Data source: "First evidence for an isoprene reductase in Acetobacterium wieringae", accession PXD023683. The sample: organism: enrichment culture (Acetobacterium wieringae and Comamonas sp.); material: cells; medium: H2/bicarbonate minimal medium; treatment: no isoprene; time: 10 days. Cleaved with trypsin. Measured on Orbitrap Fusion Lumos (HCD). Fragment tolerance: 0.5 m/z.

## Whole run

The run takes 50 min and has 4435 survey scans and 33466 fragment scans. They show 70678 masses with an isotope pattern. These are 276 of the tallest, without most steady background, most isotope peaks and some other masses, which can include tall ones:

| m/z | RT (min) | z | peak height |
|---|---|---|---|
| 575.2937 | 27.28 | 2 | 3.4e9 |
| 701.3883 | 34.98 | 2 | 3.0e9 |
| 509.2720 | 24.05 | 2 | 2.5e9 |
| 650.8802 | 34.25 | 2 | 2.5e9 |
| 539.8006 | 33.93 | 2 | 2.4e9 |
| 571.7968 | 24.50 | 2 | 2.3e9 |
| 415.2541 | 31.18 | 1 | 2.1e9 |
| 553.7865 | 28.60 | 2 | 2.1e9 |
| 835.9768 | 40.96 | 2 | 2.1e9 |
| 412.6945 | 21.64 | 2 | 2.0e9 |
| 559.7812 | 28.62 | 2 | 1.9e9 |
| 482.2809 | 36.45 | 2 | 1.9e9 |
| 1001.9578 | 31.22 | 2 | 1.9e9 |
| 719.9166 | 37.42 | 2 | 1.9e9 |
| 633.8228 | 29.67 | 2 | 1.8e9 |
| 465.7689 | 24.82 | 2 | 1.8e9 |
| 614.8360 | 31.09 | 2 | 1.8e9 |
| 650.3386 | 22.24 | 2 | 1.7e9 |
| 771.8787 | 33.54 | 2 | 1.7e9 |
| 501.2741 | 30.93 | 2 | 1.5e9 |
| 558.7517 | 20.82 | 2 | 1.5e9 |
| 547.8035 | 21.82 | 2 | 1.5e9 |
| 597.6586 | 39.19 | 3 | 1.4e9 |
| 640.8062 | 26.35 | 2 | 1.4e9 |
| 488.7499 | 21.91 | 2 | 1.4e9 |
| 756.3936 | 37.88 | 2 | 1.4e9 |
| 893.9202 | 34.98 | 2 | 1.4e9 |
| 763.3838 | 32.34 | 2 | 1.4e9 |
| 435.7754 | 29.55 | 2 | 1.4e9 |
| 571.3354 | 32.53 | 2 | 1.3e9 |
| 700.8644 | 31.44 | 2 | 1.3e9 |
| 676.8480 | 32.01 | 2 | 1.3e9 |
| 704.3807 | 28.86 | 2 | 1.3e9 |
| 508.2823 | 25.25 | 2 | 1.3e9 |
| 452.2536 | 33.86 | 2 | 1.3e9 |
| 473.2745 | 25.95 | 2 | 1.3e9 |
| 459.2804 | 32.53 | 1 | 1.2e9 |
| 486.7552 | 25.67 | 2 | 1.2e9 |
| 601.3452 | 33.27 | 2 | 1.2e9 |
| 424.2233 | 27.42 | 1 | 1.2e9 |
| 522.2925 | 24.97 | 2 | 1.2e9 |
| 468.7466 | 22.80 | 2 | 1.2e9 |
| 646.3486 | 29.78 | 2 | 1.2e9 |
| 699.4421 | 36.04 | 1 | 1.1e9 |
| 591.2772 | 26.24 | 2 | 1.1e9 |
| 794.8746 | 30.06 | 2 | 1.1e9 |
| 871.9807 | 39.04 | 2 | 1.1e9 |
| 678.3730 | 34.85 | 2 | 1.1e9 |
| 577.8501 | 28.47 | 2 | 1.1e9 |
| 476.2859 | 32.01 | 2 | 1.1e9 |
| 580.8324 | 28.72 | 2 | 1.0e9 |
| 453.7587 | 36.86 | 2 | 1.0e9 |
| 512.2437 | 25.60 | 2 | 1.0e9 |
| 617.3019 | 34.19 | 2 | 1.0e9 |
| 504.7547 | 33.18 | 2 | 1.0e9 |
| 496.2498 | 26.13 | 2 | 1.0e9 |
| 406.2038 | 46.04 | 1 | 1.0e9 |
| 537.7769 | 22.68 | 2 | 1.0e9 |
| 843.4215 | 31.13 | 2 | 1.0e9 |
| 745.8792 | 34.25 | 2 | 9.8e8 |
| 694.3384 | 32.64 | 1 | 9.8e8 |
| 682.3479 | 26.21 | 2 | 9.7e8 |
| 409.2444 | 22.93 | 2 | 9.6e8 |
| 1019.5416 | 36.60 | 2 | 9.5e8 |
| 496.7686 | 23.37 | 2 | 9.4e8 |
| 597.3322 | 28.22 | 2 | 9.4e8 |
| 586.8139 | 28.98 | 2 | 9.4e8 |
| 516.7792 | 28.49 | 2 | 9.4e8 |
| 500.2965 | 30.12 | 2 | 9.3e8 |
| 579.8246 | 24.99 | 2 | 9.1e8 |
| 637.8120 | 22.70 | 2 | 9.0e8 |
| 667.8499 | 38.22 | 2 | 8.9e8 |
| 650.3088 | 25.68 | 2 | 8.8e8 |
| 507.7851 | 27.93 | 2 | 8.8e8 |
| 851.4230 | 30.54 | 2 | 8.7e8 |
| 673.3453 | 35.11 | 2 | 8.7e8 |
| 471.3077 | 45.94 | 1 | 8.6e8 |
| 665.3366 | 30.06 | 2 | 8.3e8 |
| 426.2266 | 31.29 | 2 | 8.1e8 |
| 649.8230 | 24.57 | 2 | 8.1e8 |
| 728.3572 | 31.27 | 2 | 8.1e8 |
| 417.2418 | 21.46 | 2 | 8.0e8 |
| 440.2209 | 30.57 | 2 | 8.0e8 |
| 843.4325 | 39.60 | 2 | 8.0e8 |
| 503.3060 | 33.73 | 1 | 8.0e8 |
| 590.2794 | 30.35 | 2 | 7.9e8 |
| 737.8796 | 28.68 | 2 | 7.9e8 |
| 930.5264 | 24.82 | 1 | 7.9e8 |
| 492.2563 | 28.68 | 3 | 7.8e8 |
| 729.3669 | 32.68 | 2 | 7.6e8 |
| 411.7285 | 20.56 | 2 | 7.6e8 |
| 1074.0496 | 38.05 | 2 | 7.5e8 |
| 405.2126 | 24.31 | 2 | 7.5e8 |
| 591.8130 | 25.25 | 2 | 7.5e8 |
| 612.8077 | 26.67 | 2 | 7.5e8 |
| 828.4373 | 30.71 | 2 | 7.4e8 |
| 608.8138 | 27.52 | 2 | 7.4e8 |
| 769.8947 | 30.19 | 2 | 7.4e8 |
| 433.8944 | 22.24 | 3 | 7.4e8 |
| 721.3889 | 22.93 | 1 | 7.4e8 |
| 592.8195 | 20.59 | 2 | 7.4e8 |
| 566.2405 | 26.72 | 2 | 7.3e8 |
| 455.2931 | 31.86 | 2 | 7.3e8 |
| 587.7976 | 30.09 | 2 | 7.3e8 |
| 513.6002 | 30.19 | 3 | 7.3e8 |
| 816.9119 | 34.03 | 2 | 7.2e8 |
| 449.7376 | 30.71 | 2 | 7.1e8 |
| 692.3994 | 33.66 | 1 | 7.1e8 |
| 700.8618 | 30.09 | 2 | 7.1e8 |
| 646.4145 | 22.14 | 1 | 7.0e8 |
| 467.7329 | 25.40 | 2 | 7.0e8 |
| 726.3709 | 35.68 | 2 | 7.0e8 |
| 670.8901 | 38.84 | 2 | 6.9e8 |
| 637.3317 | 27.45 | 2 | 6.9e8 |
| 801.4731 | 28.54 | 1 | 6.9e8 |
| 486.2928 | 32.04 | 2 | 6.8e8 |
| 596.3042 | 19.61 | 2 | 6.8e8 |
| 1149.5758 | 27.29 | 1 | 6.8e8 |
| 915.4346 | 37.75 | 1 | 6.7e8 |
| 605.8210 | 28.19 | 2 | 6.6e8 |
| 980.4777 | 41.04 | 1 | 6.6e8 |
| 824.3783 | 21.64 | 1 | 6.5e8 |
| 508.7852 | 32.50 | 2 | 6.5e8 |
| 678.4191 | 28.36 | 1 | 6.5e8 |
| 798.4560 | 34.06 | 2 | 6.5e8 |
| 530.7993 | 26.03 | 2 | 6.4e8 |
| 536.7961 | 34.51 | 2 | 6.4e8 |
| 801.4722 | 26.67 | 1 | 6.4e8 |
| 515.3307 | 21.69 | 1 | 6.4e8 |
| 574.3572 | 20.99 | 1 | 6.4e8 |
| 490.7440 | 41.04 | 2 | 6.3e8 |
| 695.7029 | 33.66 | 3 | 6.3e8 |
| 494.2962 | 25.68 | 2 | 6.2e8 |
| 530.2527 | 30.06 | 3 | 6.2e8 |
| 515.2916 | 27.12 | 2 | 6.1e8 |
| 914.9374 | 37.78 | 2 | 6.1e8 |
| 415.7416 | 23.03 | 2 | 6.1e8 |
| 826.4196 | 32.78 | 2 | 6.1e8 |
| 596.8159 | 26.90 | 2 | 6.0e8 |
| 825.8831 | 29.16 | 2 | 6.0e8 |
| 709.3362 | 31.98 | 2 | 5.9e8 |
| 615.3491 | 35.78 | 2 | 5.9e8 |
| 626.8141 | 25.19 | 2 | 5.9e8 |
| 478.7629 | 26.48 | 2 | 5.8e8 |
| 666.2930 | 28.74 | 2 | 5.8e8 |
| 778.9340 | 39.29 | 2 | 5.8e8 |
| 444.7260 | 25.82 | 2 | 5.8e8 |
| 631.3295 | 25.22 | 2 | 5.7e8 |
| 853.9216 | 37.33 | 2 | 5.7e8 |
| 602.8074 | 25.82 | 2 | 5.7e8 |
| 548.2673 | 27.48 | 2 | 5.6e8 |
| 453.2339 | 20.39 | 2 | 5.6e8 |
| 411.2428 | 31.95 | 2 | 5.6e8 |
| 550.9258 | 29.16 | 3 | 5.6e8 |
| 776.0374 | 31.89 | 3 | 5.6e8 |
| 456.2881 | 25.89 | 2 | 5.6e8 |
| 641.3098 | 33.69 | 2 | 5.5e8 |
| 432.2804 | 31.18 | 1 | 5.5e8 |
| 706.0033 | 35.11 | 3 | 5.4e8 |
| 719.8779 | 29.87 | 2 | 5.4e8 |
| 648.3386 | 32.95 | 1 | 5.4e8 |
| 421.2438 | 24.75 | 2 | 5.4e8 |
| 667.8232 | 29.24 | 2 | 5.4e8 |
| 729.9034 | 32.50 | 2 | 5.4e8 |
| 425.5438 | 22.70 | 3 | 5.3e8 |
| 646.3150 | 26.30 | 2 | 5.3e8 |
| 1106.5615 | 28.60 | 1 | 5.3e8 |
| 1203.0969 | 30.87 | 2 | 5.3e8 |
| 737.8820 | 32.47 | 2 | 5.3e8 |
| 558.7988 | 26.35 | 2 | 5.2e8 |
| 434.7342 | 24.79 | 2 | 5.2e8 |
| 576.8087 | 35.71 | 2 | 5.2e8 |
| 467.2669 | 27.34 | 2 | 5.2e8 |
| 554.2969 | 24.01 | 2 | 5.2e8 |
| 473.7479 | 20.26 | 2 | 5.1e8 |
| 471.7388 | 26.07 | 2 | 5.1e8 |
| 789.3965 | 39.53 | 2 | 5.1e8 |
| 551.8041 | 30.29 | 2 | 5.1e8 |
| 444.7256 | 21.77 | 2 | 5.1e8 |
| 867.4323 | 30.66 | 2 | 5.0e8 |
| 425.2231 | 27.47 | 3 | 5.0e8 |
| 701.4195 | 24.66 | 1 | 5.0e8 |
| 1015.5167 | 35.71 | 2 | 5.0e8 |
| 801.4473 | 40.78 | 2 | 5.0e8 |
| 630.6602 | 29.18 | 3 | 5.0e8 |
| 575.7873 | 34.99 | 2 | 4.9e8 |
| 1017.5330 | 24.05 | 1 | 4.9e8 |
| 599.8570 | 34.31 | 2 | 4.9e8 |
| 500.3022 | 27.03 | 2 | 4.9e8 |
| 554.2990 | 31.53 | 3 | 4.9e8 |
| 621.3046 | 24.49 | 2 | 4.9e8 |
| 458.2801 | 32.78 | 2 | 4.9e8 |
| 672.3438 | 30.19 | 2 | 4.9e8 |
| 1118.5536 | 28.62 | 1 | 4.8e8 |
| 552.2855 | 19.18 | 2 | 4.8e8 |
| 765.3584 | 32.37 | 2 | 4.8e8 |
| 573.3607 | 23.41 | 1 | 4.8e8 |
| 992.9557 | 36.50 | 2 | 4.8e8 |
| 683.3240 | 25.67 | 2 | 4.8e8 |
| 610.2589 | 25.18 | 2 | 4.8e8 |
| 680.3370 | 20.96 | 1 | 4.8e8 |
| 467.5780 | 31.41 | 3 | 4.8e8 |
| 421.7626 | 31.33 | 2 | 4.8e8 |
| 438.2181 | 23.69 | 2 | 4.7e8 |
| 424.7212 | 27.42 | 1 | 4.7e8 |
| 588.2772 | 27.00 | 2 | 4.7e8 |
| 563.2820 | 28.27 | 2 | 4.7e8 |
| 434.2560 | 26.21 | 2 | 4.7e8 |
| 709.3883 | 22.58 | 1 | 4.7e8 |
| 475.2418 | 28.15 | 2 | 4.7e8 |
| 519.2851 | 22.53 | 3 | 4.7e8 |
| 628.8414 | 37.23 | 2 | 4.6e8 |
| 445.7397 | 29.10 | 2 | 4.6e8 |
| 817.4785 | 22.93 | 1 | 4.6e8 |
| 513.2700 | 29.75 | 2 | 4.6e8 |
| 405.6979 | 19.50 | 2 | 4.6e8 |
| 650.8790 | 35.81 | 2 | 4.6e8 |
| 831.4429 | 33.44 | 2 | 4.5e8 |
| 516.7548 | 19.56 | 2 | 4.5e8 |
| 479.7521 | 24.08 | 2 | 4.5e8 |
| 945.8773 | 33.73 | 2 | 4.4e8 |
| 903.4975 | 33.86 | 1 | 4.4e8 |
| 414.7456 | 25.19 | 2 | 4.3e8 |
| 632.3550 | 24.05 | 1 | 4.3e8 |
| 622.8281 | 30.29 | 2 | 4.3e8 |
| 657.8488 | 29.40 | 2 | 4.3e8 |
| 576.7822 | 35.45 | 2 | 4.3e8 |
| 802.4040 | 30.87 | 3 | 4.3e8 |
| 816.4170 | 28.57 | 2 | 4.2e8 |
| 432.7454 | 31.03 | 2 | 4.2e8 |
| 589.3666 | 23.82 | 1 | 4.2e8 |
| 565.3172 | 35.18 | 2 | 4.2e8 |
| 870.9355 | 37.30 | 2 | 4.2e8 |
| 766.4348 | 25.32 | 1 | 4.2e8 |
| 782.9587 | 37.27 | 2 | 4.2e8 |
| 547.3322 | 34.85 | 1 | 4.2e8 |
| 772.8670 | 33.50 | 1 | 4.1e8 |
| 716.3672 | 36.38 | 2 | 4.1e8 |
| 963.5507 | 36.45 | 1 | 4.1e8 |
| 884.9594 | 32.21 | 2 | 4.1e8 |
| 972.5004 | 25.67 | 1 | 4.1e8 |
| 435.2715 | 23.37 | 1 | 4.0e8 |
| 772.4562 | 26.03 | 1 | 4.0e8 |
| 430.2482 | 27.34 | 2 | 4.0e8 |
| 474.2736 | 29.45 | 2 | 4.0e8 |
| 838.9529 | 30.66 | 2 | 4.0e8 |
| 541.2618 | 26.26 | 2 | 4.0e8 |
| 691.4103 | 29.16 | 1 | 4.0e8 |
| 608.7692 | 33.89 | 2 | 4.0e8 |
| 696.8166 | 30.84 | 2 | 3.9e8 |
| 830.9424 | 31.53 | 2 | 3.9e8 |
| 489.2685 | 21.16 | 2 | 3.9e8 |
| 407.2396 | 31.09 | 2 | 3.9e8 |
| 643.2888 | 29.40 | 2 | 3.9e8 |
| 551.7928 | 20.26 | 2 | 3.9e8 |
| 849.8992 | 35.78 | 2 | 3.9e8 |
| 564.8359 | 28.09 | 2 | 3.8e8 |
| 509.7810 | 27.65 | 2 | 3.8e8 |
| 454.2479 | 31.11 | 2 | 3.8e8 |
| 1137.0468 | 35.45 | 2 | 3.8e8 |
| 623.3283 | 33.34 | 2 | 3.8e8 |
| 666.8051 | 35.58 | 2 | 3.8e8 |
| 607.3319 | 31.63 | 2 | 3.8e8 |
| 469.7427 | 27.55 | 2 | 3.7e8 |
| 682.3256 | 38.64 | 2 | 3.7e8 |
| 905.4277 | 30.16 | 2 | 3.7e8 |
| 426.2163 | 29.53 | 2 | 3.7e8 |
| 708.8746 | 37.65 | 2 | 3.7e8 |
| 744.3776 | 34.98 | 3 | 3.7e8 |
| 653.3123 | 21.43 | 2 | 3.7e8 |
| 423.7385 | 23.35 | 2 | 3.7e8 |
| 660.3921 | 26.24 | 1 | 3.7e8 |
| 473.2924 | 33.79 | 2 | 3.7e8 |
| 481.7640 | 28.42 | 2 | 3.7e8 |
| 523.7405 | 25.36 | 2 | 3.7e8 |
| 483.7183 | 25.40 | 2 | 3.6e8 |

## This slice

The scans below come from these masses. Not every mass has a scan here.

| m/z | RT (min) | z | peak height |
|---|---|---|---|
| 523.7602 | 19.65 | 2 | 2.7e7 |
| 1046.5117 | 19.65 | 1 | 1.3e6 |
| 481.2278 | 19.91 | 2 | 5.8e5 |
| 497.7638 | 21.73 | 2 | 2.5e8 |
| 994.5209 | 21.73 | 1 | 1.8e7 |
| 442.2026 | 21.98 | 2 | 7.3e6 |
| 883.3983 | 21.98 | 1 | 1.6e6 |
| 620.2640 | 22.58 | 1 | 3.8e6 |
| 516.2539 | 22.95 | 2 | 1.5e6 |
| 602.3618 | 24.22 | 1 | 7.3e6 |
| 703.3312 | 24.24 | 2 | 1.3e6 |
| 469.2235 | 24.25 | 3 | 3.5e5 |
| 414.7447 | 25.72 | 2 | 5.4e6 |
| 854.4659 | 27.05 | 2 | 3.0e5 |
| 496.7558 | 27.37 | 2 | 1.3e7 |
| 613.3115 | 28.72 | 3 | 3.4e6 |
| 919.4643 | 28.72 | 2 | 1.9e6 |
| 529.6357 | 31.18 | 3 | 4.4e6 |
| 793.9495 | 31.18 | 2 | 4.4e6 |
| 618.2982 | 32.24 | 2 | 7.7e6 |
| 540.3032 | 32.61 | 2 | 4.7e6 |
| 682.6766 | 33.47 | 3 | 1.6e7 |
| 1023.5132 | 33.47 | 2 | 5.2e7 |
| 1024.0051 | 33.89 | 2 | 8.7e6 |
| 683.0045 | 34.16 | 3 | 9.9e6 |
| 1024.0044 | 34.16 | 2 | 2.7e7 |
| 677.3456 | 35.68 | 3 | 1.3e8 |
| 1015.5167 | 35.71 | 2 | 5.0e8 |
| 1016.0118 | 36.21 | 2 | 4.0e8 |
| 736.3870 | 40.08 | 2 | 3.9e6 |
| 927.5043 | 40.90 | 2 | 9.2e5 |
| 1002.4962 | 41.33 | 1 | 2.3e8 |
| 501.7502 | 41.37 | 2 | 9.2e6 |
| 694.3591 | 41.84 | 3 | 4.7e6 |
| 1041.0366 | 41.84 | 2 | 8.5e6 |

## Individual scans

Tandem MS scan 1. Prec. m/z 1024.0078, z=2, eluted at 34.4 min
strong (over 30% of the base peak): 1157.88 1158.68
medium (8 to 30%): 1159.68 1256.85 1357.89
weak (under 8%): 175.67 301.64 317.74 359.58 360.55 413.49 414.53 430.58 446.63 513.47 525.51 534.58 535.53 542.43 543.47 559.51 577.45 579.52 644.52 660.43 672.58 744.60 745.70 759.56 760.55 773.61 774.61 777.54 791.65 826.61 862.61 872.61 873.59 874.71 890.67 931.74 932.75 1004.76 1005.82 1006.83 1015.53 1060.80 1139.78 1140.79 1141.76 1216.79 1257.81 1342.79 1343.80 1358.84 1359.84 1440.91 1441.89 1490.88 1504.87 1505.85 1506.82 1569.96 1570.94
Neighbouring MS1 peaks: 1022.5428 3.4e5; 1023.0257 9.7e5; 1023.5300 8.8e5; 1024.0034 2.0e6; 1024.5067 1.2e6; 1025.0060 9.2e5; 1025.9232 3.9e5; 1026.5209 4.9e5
Candidates:
  IN(+0.98)GQEM(+15.99)TVPEGTTILEAAR	0.95
Fragment annotation: [(559.51, "y5+"), (672.58, "y6+"), (773.61, "y7+"), (874.71, "y8+"), (931.74, "y9+"), (1060.80, "y10+"), (1157.88, "y11+"), (579.52, "y11++"), (1256.85, "y12+"), (1357.89, "y13+"), (1504.87, "y14+"), (414.53, "b4+"), (543.47, "b5+"), (791.65, "b7+"), (890.67, "b8+"), (542.43, "y5-NH3+"), (1139.78, "y11-H2O+"), (1140.79, "y11-NH3+"), (525.51, "b5-H2O+"), (872.61, "b8-H2O+"), (862.61, "a8+"), (932.75, "y9+ isotope"), (1141.76, "y11-NH3+ isotope")]

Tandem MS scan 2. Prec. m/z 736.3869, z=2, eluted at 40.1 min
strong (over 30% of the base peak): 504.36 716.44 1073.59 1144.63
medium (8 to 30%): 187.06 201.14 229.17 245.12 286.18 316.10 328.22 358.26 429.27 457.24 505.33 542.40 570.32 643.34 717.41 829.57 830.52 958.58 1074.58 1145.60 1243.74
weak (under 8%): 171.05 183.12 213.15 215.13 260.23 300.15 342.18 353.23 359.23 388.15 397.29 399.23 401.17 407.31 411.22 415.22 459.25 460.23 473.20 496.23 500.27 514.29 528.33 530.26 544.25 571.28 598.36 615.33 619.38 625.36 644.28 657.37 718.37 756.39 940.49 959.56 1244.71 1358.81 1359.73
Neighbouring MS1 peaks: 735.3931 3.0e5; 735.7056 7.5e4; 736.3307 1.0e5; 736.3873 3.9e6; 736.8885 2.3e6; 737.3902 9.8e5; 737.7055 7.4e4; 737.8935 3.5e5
Candidates:
  LDVADELPDPFIK	0.99
Fragment annotation: [(260.23, "y2+"), (407.31, "y3+"), (504.36, "y4+"), (619.38, "y5+"), (716.44, "y6+"), (829.57, "y7+"), (415.22, "y7++"), (958.58, "y8+"), (1073.59, "y9+"), (1144.63, "y10+"), (1243.74, "y11+"), (1358.81, "y12+"), (229.17, "b2+"), (328.22, "b3+"), (399.23, "b4+"), (514.29, "b5+"), (643.34, "b6+"), (756.39, "b7+"), (528.33, "y9-H2O++"), (496.23, "b5-H2O+"), (625.36, "b6-H2O+"), (201.14, "a2+"), (300.15, "a3+"), (615.33, "a6+"), (505.33, "y4+ isotope"), (644.28, "b6+ isotope"), (717.41, "y6+ isotope"), (830.52, "y7+ isotope"), (959.56, "y8+ isotope"), (1074.58, "y9+ isotope"), (1145.60, "y10+ isotope"), (1244.71, "y11+ isotope"), (1359.73, "y12+ isotope")]

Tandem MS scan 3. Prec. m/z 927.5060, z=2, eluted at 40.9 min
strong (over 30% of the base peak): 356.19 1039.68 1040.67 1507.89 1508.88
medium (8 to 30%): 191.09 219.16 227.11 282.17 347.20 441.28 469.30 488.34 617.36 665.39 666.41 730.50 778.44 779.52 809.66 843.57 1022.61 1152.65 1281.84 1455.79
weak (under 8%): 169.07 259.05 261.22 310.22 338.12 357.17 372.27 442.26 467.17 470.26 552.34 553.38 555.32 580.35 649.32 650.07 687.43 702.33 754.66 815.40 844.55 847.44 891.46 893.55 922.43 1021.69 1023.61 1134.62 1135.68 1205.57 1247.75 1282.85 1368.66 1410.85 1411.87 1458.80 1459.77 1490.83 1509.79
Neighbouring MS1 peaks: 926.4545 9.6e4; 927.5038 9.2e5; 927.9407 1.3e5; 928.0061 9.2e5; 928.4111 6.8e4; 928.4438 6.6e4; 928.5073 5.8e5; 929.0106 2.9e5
Candidates:
  FAQPEEIPVILENINK	0.99
Fragment annotation: [(261.22, "y2+"), (488.34, "y4+"), (617.36, "y5+"), (730.50, "y6+"), (843.57, "y7+"), (1039.68, "y9+"), (1152.65, "y10+"), (1281.84, "y11+"), (1410.85, "y12+"), (1507.89, "y13+"), (754.66, "y13++"), (219.16, "b2+"), (347.20, "b3+"), (702.33, "b6+"), (815.40, "b7+"), (356.19, "y3-H2O+"), (1021.69, "y9-H2O+"), (1022.61, "y9-NH3+"), (1490.83, "y13-NH3+"), (809.66, "y14-H2O++"), (555.32, "b5-H2O+"), (191.09, "a2+"), (844.55, "y7+ isotope"), (1023.61, "y9-NH3+ isotope"), (1040.67, "y9+ isotope"), (1282.85, "y11+ isotope"), (1411.87, "y12+ isotope"), (1508.88, "y13+ isotope")]

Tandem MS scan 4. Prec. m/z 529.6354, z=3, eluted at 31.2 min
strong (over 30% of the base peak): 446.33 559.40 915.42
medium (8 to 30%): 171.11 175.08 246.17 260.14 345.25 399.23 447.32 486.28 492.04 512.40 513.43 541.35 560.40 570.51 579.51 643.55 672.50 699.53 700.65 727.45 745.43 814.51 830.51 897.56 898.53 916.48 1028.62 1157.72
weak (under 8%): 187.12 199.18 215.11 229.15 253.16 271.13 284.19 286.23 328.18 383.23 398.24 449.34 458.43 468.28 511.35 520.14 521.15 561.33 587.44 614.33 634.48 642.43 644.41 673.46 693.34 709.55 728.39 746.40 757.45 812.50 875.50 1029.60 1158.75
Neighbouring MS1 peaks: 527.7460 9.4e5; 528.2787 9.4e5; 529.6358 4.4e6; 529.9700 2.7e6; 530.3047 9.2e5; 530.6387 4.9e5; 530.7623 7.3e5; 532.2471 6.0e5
Candidates:
  AVMKPTEGTILTVAR	0.99
Fragment annotation: [(175.08, "y1+"), (246.17, "y2+"), (345.25, "y3+"), (446.33, "y4+"), (559.40, "y5+"), (672.50, "y6+"), (830.51, "y8+"), (1157.72, "y11+"), (579.51, "y11++"), (643.55, "y12++"), (171.11, "b2+"), (757.45, "b7+"), (814.51, "b8+"), (915.42, "b9+"), (458.43, "b9++"), (1028.62, "b10+"), (229.15, "y2-NH3+"), (541.35, "y5-H2O+"), (812.50, "y8-H2O+"), (570.51, "y11-H2O++"), (634.48, "y12-H2O++"), (284.19, "b3-H2O+"), (449.34, "b9-H2O++"), (447.32, "y4+ isotope"), (560.40, "y5+ isotope"), (673.46, "y6+ isotope"), (916.48, "b9+ isotope"), (1029.60, "b10+ isotope"), (1158.75, "y11+ isotope")]

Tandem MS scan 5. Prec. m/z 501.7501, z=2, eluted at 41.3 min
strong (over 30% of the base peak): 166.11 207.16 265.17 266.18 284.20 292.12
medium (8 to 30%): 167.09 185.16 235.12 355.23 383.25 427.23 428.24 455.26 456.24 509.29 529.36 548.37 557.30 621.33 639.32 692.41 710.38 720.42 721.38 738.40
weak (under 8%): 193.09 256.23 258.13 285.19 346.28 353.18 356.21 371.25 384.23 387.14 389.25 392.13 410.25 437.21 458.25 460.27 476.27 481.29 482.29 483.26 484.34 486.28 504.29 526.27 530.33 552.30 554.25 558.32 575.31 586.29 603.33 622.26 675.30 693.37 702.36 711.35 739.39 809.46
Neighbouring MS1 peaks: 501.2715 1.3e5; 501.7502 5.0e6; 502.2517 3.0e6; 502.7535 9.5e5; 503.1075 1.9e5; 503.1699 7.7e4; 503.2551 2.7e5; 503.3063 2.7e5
Candidates:
  SFGYPSVVF	0.99
Fragment annotation: [(166.11, "y1+"), (265.17, "y2+"), (548.37, "y5+"), (235.12, "b2+"), (292.12, "b3+"), (455.26, "b4+"), (552.30, "b5+"), (639.32, "b6+"), (738.40, "b7+"), (346.28, "y3-H2O+"), (437.21, "b4-H2O+"), (621.33, "b6-H2O+"), (720.42, "b7-H2O+"), (207.16, "a2+"), (427.23, "a4+"), (710.38, "a7+"), (809.46, "a8+"), (456.24, "b4+ isotope"), (622.26, "b6-H2O+ isotope"), (721.38, "b7-H2O+ isotope"), (739.39, "b7+ isotope")]

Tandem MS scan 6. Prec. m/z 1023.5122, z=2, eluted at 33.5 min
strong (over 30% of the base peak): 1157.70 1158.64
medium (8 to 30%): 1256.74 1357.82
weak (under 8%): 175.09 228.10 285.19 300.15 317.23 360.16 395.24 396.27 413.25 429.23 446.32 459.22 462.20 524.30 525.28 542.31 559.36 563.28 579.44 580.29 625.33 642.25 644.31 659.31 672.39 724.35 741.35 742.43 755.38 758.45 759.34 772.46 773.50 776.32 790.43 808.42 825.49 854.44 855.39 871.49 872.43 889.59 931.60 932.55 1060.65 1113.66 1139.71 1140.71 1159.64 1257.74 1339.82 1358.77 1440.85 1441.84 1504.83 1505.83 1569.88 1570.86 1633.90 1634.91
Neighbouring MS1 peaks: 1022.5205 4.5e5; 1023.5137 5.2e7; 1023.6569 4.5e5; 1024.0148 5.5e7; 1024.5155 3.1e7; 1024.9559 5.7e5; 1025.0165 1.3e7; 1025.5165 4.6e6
Relative to scan 1, this peptide measures about 0.99 Da lighter. Shared peaks include that scan's y5+, y9+, y10+, y11+, y12+, y13+ and y14+.
Candidates:
  INGQEM(+15.99)TVPEGTTILEAAR	0.99
Fragment annotation: [(317.23, "y3+"), (446.32, "y4+"), (559.36, "y5+"), (931.60, "y9+"), (1060.65, "y10+"), (1157.70, "y11+"), (1256.74, "y12+"), (1357.82, "y13+"), (1504.83, "y14+"), (1633.90, "y15+"), (755.38, "y7-H2O+"), (1139.71, "y11-H2O+"), (772.46, "b7-H2O+"), (871.49, "b8-H2O+"), (932.55, "y9+ isotope"), (1158.64, "y11+ isotope"), (1257.74, "y12+ isotope"), (1358.77, "y13+ isotope"), (1505.83, "y14+ isotope"), (1634.91, "y15+ isotope")]

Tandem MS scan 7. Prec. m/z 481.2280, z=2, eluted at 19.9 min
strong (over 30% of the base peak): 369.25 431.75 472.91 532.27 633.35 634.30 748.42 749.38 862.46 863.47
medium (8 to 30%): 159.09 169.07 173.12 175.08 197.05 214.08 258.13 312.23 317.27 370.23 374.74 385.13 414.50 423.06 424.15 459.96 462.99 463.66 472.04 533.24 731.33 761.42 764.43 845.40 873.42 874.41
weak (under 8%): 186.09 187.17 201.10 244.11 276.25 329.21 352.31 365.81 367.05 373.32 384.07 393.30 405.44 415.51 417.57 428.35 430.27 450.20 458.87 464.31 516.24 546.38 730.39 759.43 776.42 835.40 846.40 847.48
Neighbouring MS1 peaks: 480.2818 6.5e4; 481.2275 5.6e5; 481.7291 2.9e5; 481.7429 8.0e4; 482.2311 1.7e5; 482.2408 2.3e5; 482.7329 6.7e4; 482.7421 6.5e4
Candidates:
  VNDTYGHR	0.99
Fragment annotation: [(175.08, "y1+"), (312.23, "y2+"), (369.25, "y3+"), (532.27, "y4+"), (633.35, "y5+"), (317.27, "y5++"), (748.42, "y6+"), (374.74, "y6++"), (862.46, "y7+"), (431.75, "y7++"), (214.08, "b2+"), (329.21, "b3+"), (430.27, "b4+"), (352.31, "y3-NH3+"), (730.39, "y6-H2O+"), (731.33, "y6-NH3+"), (845.40, "y7-NH3+"), (197.05, "b2-NH3+"), (186.09, "a2+"), (759.43, "a7+"), (370.23, "y3+ isotope"), (533.24, "y4+ isotope"), (634.30, "y5+ isotope"), (749.38, "y6+ isotope"), (846.40, "y7-NH3+ isotope"), (863.47, "y7+ isotope")]

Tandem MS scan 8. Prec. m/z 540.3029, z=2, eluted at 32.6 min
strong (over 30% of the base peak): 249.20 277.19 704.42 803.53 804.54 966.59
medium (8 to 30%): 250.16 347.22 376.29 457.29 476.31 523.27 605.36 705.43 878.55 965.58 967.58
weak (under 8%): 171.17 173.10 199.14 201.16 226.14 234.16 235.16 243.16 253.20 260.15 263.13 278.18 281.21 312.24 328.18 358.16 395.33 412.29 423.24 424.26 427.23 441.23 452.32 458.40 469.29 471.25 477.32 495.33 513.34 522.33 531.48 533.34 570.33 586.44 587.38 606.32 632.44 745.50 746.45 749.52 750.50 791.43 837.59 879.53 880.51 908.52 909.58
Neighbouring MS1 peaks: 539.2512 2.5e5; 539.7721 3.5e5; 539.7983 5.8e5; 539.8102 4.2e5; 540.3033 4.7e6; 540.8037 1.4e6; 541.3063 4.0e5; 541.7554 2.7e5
Candidates:
  IYVVEELSK	0.99
Fragment annotation: [(234.16, "y2+"), (347.22, "y3+"), (476.31, "y4+"), (605.36, "y5+"), (704.42, "y6+"), (803.53, "y7+"), (966.59, "y8+"), (277.19, "b2+"), (376.29, "b3+"), (358.16, "b3-H2O+"), (457.29, "b4-H2O+"), (586.44, "b5-H2O+"), (249.20, "a2+"), (477.32, "y4+ isotope"), (606.32, "y5+ isotope"), (705.43, "y6+ isotope"), (804.54, "y7+ isotope"), (967.58, "y8+ isotope")]

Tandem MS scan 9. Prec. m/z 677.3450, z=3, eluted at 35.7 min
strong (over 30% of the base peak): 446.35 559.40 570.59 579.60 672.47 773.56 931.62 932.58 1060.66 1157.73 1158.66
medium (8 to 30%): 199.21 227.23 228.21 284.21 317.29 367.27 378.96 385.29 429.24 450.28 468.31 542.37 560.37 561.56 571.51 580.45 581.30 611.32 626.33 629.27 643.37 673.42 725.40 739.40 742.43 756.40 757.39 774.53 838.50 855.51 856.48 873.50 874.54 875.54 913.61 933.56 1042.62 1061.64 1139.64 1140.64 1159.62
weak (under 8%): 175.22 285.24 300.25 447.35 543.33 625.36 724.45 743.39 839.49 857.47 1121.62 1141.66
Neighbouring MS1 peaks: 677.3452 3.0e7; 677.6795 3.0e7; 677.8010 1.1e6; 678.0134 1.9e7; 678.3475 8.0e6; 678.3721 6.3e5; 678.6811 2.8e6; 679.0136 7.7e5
Relative to scan 6, this peptide measures about 16.00 Da lighter. Shared peaks include that scan's y3+, y4+, y5+, y9+, y10+ and y11+.
Candidates:
  INGQEMTVPEGTTILEAAR	0.99
Fragment annotation: [(175.22, "y1+"), (317.29, "y3+"), (446.35, "y4+"), (559.40, "y5+"), (672.47, "y6+"), (773.56, "y7+"), (874.54, "y8+"), (931.62, "y9+"), (1060.66, "y10+"), (1157.73, "y11+"), (579.60, "y11++"), (542.37, "b5+"), (300.25, "y3-NH3+"), (913.61, "y9-H2O+"), (1042.62, "y10-H2O+"), (756.40, "b7-H2O+"), (855.51, "b8-H2O+"), (856.48, "b8-NH3+"), (385.29, "a4+"), (629.27, "y12++ or b12++"), (873.50, "b8+ or y16++"), (1139.64, "b11-NH3+ or y11-H2O+"), (447.35, "y4+ isotope"), (560.37, "y5+ isotope"), (875.54, "y8+ isotope"), (932.58, "y9+ isotope"), (1061.64, "y10+ isotope"), (1158.66, "y11+ isotope")]

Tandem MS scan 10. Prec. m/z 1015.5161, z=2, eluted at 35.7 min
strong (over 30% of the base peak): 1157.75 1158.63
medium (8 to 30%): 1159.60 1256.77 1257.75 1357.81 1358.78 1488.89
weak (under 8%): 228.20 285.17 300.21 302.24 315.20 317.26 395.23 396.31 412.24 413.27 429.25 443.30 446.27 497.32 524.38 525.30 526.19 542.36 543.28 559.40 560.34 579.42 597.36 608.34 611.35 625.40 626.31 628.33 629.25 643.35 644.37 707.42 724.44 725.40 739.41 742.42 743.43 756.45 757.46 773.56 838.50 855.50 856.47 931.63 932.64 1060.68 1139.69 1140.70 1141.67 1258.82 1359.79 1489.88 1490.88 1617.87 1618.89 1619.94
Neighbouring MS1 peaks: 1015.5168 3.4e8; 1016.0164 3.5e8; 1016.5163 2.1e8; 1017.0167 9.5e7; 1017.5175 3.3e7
The same neutral mass as scan 9, at another charge and at about the same time. The peaks in common include scan 9's y3+, y4+, y5+, y7+, y9+ and y11+.
Candidates:
  INGQEMTVPEGTTILEAAR	0.99
Fragment annotation: [(317.26, "y3+"), (446.27, "y4+"), (559.40, "y5+"), (773.56, "y7+"), (931.63, "y9+"), (1157.75, "y11+"), (1256.77, "y12+"), (1357.81, "y13+"), (1488.89, "y14+"), (1617.87, "y15+"), (285.17, "b3+"), (413.27, "b4+"), (300.21, "y3-NH3+"), (429.25, "y4-NH3+"), (395.23, "b4-H2O+"), (396.31, "b4-NH3+"), (524.38, "b5-H2O+"), (525.30, "b5-NH3+"), (756.45, "b7-H2O+"), (855.50, "b8-H2O+"), (932.64, "y9+ isotope"), (1158.63, "y11+ isotope"), (1489.88, "y14+ isotope"), (1618.89, "y15+ isotope")]

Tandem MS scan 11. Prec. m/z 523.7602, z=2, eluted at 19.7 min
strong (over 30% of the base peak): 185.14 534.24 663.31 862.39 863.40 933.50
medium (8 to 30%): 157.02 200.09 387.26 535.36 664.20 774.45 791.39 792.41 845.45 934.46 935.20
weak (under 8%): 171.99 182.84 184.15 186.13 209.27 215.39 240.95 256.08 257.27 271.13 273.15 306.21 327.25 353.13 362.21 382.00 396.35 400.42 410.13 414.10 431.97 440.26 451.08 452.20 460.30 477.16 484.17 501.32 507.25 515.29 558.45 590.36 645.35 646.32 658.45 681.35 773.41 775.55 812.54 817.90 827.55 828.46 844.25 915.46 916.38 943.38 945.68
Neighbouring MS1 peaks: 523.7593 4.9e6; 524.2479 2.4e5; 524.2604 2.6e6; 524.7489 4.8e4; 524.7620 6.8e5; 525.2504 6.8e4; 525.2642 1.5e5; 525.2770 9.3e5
Candidates:
  IAAQEGDSQK	0.99
Fragment annotation: [(362.21, "y3+"), (477.16, "y4+"), (534.24, "y5+"), (663.31, "y6+"), (791.39, "y7+"), (862.39, "y8+"), (933.50, "y9+"), (185.14, "b2+"), (256.08, "b3+"), (460.30, "y4-NH3+"), (645.35, "y6-H2O+"), (773.41, "y7-H2O+"), (387.26, "y7-H2O++"), (845.45, "y8-NH3+"), (915.46, "y9-H2O+"), (916.38, "y9-NH3+"), (157.02, "a2+"), (535.36, "y5+ isotope"), (664.20, "y6+ isotope"), (792.41, "y7+ isotope"), (863.40, "y8+ isotope"), (934.46, "y9+ isotope")]

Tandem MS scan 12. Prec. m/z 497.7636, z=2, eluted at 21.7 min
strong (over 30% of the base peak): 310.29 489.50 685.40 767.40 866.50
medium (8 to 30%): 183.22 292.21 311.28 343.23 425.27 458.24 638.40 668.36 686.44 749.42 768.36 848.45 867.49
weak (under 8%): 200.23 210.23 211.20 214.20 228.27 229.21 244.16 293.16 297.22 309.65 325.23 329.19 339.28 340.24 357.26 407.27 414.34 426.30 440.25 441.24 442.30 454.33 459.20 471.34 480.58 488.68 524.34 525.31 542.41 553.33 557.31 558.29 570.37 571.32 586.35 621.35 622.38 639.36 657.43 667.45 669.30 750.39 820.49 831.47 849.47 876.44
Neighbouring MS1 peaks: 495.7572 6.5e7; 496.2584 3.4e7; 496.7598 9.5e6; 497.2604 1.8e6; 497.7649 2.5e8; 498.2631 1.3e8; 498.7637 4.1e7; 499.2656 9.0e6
Candidates:
  KVENVDYK	0.99
Fragment annotation: [(310.29, "y2+"), (425.27, "y3+"), (524.34, "y4+"), (638.40, "y5+"), (767.40, "y6+"), (866.50, "y7+"), (228.27, "b2+"), (357.26, "b3+"), (471.34, "b4+"), (570.37, "b5+"), (685.40, "b6+"), (343.23, "b6++"), (848.45, "b7+"), (292.21, "y2-H2O+"), (407.27, "y3-H2O+"), (621.35, "y5-NH3+"), (749.42, "y6-H2O+"), (210.23, "b2-H2O+"), (211.20, "b2-NH3+"), (339.28, "b3-H2O+"), (340.24, "b3-NH3+"), (454.33, "b4-NH3+"), (553.33, "b5-NH3+"), (667.45, "b6-H2O+"), (668.36, "b6-NH3+"), (831.47, "b7-NH3+"), (200.23, "a2+"), (329.19, "a3+"), (542.41, "a5+"), (657.43, "a6+"), (820.49, "a7+"), (426.30, "y3+ isotope"), (571.32, "b5+ isotope"), (622.38, "y5-NH3+ isotope"), (639.36, "y5+ isotope"), (669.30, "b6-NH3+ isotope"), (686.44, "b6+ isotope"), (768.36, "y6+ isotope"), (867.49, "y7+ isotope")]

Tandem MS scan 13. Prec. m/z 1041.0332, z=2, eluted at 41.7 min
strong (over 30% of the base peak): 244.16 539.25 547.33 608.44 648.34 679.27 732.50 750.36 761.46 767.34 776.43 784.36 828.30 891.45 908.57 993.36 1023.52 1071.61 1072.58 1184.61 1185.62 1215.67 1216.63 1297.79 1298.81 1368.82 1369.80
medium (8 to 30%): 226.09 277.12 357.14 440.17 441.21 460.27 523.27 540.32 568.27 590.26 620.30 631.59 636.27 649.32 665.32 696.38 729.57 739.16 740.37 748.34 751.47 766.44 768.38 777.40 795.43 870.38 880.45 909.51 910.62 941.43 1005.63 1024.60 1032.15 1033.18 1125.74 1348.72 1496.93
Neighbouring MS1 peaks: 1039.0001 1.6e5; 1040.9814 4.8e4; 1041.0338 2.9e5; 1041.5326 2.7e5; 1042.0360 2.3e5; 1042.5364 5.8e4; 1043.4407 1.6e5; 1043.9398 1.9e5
Candidates:
  LNENNQALLYFLTSTDPK	0.99
Fragment annotation: [(244.16, "y2+"), (460.27, "y4+"), (547.33, "y5+"), (648.34, "y6+"), (761.46, "y7+"), (908.57, "y8+"), (1071.61, "y9+"), (1184.61, "y10+"), (1297.79, "y11+"), (1368.82, "y12+"), (1496.93, "y13+"), (357.14, "b3+"), (784.36, "b7+"), (891.45, "y8-NH3+"), (568.27, "b5-NH3+"), (696.38, "b6-NH3+"), (766.44, "b7-H2O+"), (767.34, "b7-NH3+"), (880.45, "b8-NH3+"), (1032.15, "precursor-H2O++"), (649.32, "y6+ isotope"), (909.51, "y8+ isotope"), (1072.58, "y9+ isotope"), (1185.62, "y10+ isotope"), (1298.81, "y11+ isotope"), (1369.80, "y12+ isotope")]

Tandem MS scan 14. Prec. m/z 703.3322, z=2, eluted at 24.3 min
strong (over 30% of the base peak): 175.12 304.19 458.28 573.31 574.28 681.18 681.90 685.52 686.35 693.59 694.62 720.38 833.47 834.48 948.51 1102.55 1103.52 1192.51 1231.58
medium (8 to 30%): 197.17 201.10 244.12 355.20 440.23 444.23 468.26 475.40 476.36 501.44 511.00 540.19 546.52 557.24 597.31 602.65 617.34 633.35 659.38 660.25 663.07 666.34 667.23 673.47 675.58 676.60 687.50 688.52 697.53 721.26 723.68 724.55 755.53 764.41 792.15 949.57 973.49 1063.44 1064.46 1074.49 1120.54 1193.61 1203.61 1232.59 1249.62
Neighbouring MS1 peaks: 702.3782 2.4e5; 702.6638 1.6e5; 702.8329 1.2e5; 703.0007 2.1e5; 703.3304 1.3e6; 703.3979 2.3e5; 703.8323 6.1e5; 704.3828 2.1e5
Candidates:
  GREDDISTVEER	0.99
Fragment annotation: [(175.12, "y1+"), (304.19, "y2+"), (633.35, "y5+"), (720.38, "y6+"), (833.47, "y7+"), (948.51, "y8+"), (1063.44, "y9+"), (1192.51, "y10+"), (458.28, "b4+"), (573.31, "b5+"), (973.49, "b9+"), (1102.55, "b10+"), (1231.58, "b11+"), (197.17, "b2-NH3+"), (440.23, "b4-H2O+"), (1203.61, "a11+"), (694.62, "precursor-H2O++"), (574.28, "b5+ isotope"), (721.26, "y6+ isotope"), (834.48, "y7+ isotope"), (949.57, "y8+ isotope"), (1064.46, "y9+ isotope"), (1103.52, "b10+ isotope"), (1193.61, "y10+ isotope"), (1232.59, "b11+ isotope")]

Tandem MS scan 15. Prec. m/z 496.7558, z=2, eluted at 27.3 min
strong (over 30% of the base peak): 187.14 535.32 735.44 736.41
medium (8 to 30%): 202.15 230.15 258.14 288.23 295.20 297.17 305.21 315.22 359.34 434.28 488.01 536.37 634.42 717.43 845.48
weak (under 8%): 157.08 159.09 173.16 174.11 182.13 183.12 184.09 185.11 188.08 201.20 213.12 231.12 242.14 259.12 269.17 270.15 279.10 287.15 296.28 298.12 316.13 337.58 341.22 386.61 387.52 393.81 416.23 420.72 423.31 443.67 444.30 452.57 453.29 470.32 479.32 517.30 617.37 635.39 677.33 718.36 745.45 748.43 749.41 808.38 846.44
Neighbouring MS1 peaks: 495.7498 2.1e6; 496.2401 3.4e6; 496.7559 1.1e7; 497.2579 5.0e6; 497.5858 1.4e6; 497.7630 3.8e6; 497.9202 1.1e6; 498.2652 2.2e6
Candidates:
  AWTVTEGTK	0.99
Fragment annotation: [(305.21, "y3+"), (434.28, "y4+"), (535.32, "y5+"), (634.42, "y6+"), (735.44, "y7+"), (258.14, "b2+"), (745.45, "b7+"), (288.23, "y3-NH3+"), (416.23, "y4-H2O+"), (517.30, "y5-H2O+"), (617.37, "y6-NH3+"), (341.22, "b3-H2O+"), (230.15, "a2+ or y2-H2O+"), (359.34, "b3+ or y7-H2O++"), (717.43, "y7-H2O+ or a7+"), (488.01, "precursor-H2O++"), (159.09, "Imm-W"), (536.37, "y5+ isotope"), (635.39, "y6+ isotope"), (736.41, "y7+ isotope")]

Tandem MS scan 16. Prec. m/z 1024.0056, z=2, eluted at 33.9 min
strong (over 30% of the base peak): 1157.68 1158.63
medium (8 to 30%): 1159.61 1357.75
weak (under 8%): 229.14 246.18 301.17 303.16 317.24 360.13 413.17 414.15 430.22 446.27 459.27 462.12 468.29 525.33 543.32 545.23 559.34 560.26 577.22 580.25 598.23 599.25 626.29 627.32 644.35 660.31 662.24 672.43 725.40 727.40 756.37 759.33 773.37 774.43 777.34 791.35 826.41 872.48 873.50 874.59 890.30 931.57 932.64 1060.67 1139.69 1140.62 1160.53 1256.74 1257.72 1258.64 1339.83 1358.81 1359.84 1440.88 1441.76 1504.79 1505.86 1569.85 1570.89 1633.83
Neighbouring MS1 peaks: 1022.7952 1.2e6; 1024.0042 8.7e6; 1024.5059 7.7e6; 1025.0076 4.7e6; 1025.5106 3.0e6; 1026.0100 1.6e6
The same precursor as scan 1 and at about the same time. The peaks in common include that scan's b4+, b5+, y5+, y9+, y11+, y12+, y13+ and y14+.
Candidates:
  IN(+0.98)GQEM(+15.99)TVPEGTTILEAAR	0.95
Fragment annotation: [(246.18, "y2+"), (317.24, "y3+"), (446.27, "y4+"), (559.34, "y5+"), (931.57, "y9+"), (1157.68, "y11+"), (1256.74, "y12+"), (1357.75, "y13+"), (1504.79, "y14+"), (414.15, "b4+"), (543.32, "b5+"), (1139.69, "y11-H2O+"), (1140.62, "y11-NH3+"), (773.37, "b7-H2O+"), (560.26, "y5+ isotope"), (932.64, "y9+ isotope"), (1158.63, "y11+ isotope"), (1257.72, "y12+ isotope"), (1358.81, "y13+ isotope"), (1505.86, "y14+ isotope")]

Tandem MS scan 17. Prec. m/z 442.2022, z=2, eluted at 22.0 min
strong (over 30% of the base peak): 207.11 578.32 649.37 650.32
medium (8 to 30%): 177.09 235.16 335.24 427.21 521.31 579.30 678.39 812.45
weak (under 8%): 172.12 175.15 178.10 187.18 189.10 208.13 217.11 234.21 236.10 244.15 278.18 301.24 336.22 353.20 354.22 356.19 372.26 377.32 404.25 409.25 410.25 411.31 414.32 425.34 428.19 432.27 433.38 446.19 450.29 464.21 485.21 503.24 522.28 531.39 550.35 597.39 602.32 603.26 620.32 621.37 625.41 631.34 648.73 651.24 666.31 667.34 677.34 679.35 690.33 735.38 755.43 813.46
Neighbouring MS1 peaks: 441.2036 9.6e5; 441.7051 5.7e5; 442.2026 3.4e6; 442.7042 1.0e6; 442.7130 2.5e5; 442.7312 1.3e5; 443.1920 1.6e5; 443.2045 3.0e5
Candidates:
  AYAGGEGMK	0.99
Fragment annotation: [(335.24, "y3+"), (464.21, "y4+"), (521.31, "y5+"), (578.32, "y6+"), (649.37, "y7+"), (812.45, "y8+"), (235.16, "b2+"), (503.24, "y5-H2O+"), (631.34, "y7-H2O+"), (217.11, "b2-H2O+"), (207.11, "a2+"), (522.28, "y5+ isotope"), (579.30, "y6+ isotope"), (650.32, "y7+ isotope"), (813.46, "y8+ isotope")]

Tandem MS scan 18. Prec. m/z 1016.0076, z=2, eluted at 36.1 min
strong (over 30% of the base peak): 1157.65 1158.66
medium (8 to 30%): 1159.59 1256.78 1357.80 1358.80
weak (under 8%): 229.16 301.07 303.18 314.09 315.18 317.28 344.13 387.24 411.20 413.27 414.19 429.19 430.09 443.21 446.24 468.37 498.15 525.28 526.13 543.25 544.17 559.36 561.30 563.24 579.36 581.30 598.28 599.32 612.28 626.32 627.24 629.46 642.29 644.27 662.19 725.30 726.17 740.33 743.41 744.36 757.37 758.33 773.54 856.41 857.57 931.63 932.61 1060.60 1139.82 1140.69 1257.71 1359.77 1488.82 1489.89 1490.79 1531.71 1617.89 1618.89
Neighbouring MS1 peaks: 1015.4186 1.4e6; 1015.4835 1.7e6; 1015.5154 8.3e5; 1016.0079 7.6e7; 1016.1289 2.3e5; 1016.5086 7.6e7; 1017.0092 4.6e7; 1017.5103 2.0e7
Relative to scan 10, the neutral mass is about 0.98 Da heavier. Recurring here: that scan's y5+, y7+, y9+, y11+, y12+, y13+, y14+ and y15+.
Candidates:
  IN(+0.98)GQEMTVPEGTTILEAAR	0.98
Fragment annotation: [(317.28, "y3+"), (446.24, "y4+"), (559.36, "y5+"), (773.54, "y7+"), (931.63, "y9+"), (1157.65, "y11+"), (579.36, "y11++"), (1256.78, "y12+"), (1357.80, "y13+"), (1488.82, "y14+"), (1617.89, "y15+"), (414.19, "b4+"), (543.25, "b5+"), (1139.82, "y11-H2O+"), (525.28, "b5-H2O+"), (757.37, "b7-H2O+"), (856.41, "b8-H2O+"), (932.61, "y9+ isotope"), (1158.66, "y11+ isotope"), (1257.71, "y12+ isotope"), (1358.80, "y13+ isotope"), (1618.89, "y15+ isotope")]

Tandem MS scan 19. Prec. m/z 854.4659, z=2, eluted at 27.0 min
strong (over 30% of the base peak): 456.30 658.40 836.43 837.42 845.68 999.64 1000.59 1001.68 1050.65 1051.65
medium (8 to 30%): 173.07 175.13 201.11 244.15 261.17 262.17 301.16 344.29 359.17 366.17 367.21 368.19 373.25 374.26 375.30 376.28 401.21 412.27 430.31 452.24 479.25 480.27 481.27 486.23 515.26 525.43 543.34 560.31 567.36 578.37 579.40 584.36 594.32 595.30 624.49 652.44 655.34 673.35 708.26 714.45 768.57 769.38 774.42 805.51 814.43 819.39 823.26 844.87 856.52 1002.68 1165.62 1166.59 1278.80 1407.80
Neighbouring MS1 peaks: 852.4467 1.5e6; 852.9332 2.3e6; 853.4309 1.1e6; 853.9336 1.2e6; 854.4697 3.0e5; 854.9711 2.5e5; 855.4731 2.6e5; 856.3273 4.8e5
Candidates:
  ATKELDPTGPNQPIVK	0.99
Fragment annotation: [(359.17, "y3+"), (456.30, "y4+"), (584.36, "y5+"), (1050.65, "y10+"), (1165.62, "y11+"), (1278.80, "y12+"), (1407.80, "y13+"), (768.57, "y14++"), (173.07, "b2+"), (301.16, "b3+"), (430.31, "b4+"), (543.34, "b5+"), (658.40, "b6+"), (856.52, "b8+"), (567.36, "y5-NH3+"), (412.27, "b4-H2O+"), (525.43, "b5-H2O+"), (515.26, "a5+"), (845.68, "precursor-H2O++"), (1051.65, "y10+ isotope"), (1166.59, "y11+ isotope")]

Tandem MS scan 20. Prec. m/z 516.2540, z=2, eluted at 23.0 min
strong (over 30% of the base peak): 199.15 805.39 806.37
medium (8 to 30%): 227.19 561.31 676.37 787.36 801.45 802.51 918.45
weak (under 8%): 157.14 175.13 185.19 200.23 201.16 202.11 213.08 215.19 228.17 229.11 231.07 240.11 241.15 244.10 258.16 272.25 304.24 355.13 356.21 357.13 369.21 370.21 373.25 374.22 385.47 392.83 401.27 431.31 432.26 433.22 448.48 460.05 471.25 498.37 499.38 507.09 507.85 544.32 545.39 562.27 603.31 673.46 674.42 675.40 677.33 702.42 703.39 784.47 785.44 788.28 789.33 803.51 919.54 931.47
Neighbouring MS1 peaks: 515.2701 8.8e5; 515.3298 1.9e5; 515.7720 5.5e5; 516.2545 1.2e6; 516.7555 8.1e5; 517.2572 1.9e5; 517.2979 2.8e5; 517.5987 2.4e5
Candidates:
  LIEDQEER	0.99
Fragment annotation: [(175.13, "y1+"), (304.24, "y2+"), (433.22, "y3+"), (561.31, "y4+"), (676.37, "y5+"), (805.39, "y6+"), (918.45, "y7+"), (227.19, "b2+"), (471.25, "b4+"), (157.14, "y1-H2O+"), (544.32, "y4-NH3+"), (787.36, "y6-H2O+"), (199.15, "a2+"), (562.27, "y4+ isotope"), (677.33, "y5+ isotope"), (806.37, "y6+ isotope"), (919.54, "y7+ isotope")]

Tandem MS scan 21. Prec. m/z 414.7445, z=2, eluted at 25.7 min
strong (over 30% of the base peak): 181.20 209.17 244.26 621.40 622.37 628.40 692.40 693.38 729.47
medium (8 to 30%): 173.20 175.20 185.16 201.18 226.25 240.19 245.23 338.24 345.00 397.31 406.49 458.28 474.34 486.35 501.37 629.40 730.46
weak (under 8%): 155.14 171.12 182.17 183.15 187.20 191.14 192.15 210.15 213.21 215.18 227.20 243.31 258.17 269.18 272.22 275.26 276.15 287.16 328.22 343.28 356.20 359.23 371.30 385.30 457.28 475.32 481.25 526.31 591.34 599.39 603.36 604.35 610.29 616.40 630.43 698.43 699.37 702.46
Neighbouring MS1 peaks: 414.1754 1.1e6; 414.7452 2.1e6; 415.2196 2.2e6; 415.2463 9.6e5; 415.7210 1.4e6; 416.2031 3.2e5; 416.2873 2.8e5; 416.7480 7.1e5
Candidates:
  VTGIVDPK	0.90
Fragment annotation: [(244.26, "y2+"), (359.23, "y3+"), (458.28, "y4+"), (628.40, "y6+"), (729.47, "y7+"), (201.18, "b2+"), (258.17, "b3+"), (371.30, "b4+"), (226.25, "y2-H2O+"), (240.19, "b3-H2O+"), (173.20, "a2+"), (343.28, "a4+"), (629.40, "y6+ isotope"), (730.46, "y7+ isotope")]

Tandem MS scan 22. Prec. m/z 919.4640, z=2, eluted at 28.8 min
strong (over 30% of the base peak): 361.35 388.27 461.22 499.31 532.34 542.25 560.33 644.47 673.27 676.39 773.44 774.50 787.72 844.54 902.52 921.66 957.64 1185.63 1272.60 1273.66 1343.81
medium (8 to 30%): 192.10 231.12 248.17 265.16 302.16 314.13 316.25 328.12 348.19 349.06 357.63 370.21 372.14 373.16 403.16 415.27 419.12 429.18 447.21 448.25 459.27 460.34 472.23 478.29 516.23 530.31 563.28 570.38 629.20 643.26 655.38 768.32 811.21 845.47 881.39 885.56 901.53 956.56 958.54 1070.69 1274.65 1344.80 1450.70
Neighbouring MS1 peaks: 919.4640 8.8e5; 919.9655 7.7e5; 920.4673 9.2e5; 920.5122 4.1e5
Candidates:
  YTTEASDLLAEKQPGSK	0.99
Fragment annotation: [(388.27, "y4+"), (516.23, "y5+"), (644.47, "y6+"), (773.44, "y7+"), (844.54, "y8+"), (957.64, "y9+"), (1070.69, "y10+"), (1185.63, "y11+"), (1272.60, "y12+"), (1343.81, "y13+"), (787.72, "y15++"), (265.16, "b2+"), (768.32, "b7+"), (881.39, "b8+"), (1450.70, "b13+"), (370.21, "y4-H2O+"), (499.31, "y5-NH3+"), (348.19, "b3-H2O+"), (478.29, "b4-NH3+"), (845.47, "y8+ isotope"), (958.54, "y9+ isotope"), (1344.80, "y13+ isotope")]

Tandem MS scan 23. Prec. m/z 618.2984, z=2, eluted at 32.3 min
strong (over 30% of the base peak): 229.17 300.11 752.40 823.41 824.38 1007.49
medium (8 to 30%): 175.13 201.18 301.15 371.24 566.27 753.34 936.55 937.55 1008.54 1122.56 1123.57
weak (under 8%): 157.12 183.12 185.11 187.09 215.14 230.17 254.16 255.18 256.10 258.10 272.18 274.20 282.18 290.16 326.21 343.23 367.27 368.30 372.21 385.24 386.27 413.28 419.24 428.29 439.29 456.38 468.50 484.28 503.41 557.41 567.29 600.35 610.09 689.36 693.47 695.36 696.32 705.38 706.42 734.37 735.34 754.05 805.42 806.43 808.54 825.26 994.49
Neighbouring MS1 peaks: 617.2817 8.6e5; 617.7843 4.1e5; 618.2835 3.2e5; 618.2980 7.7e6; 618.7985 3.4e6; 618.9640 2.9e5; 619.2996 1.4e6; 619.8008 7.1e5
Candidates:
  IDALAGEFEDR	0.99
Fragment annotation: [(175.13, "y1+"), (290.16, "y2+"), (419.24, "y3+"), (566.27, "y4+"), (695.36, "y5+"), (752.40, "y6+"), (823.41, "y7+"), (936.55, "y8+"), (1007.49, "y9+"), (1122.56, "y10+"), (229.17, "b2+"), (300.11, "b3+"), (413.28, "b4+"), (484.28, "b5+"), (157.12, "y1-H2O+"), (734.37, "y6-H2O+"), (735.34, "y6-NH3+"), (805.42, "y7-H2O+"), (806.43, "y7-NH3+"), (282.18, "b3-H2O+"), (201.18, "a2+"), (385.24, "a4+"), (567.29, "y4+ isotope"), (696.32, "y5+ isotope"), (753.34, "y6+ isotope"), (824.38, "y7+ isotope"), (937.55, "y8+ isotope"), (1008.54, "y9+ isotope"), (1123.57, "y10+ isotope")]

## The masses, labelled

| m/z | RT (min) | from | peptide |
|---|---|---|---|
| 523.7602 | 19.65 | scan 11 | IAAQEGDSQK |
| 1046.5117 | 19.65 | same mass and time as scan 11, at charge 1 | IAAQEGDSQK |
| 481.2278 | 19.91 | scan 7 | VNDTYGHR |
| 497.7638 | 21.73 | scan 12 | KVENVDYK |
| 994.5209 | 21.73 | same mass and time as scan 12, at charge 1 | KVENVDYK |
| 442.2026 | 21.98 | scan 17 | AYAGGEGMK |
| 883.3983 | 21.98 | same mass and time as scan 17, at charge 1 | AYAGGEGMK |
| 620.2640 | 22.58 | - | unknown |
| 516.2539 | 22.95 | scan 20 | LIEDQEER |
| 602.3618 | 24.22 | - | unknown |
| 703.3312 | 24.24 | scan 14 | GREDDISTVEER |
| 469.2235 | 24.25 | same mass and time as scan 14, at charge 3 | GREDDISTVEER |
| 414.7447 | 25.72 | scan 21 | VTGIVDPK |
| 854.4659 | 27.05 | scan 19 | ATKELDPTGPNQPIVK |
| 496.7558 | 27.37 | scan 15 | AWTVTEGTK |
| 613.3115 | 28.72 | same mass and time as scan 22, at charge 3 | YTTEASDLLAEKQPGSK |
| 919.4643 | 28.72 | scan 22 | YTTEASDLLAEKQPGSK |
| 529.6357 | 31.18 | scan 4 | AVMKPTEGTILTVAR |
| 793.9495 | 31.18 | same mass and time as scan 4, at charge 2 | AVMKPTEGTILTVAR |
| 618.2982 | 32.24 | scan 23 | IDALAGEFEDR |
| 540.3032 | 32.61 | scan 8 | IYVVEELSK |
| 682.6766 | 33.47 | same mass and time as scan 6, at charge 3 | INGQEM(+15.99)TVPEGTTILEAAR |
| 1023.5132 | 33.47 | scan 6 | INGQEM(+15.99)TVPEGTTILEAAR |
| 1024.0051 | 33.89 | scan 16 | IN(+0.98)GQEM(+15.99)TVPEGTTILEAAR |
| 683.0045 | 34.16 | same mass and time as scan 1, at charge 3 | IN(+0.98)GQEM(+15.99)TVPEGTTILEAAR |
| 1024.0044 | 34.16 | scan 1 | IN(+0.98)GQEM(+15.99)TVPEGTTILEAAR |
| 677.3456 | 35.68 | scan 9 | INGQEMTVPEGTTILEAAR |
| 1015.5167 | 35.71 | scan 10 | INGQEMTVPEGTTILEAAR |
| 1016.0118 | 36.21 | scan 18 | IN(+0.98)GQEMTVPEGTTILEAAR |
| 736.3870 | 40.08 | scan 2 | LDVADELPDPFIK |
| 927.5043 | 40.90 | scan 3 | FAQPEEIPVILENINK |
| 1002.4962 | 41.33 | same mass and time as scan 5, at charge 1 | SFGYPSVVF |
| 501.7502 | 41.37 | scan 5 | SFGYPSVVF |
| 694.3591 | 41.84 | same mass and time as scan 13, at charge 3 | LNENNQALLYFLTSTDPK |
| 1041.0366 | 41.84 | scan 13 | LNENNQALLYFLTSTDPK |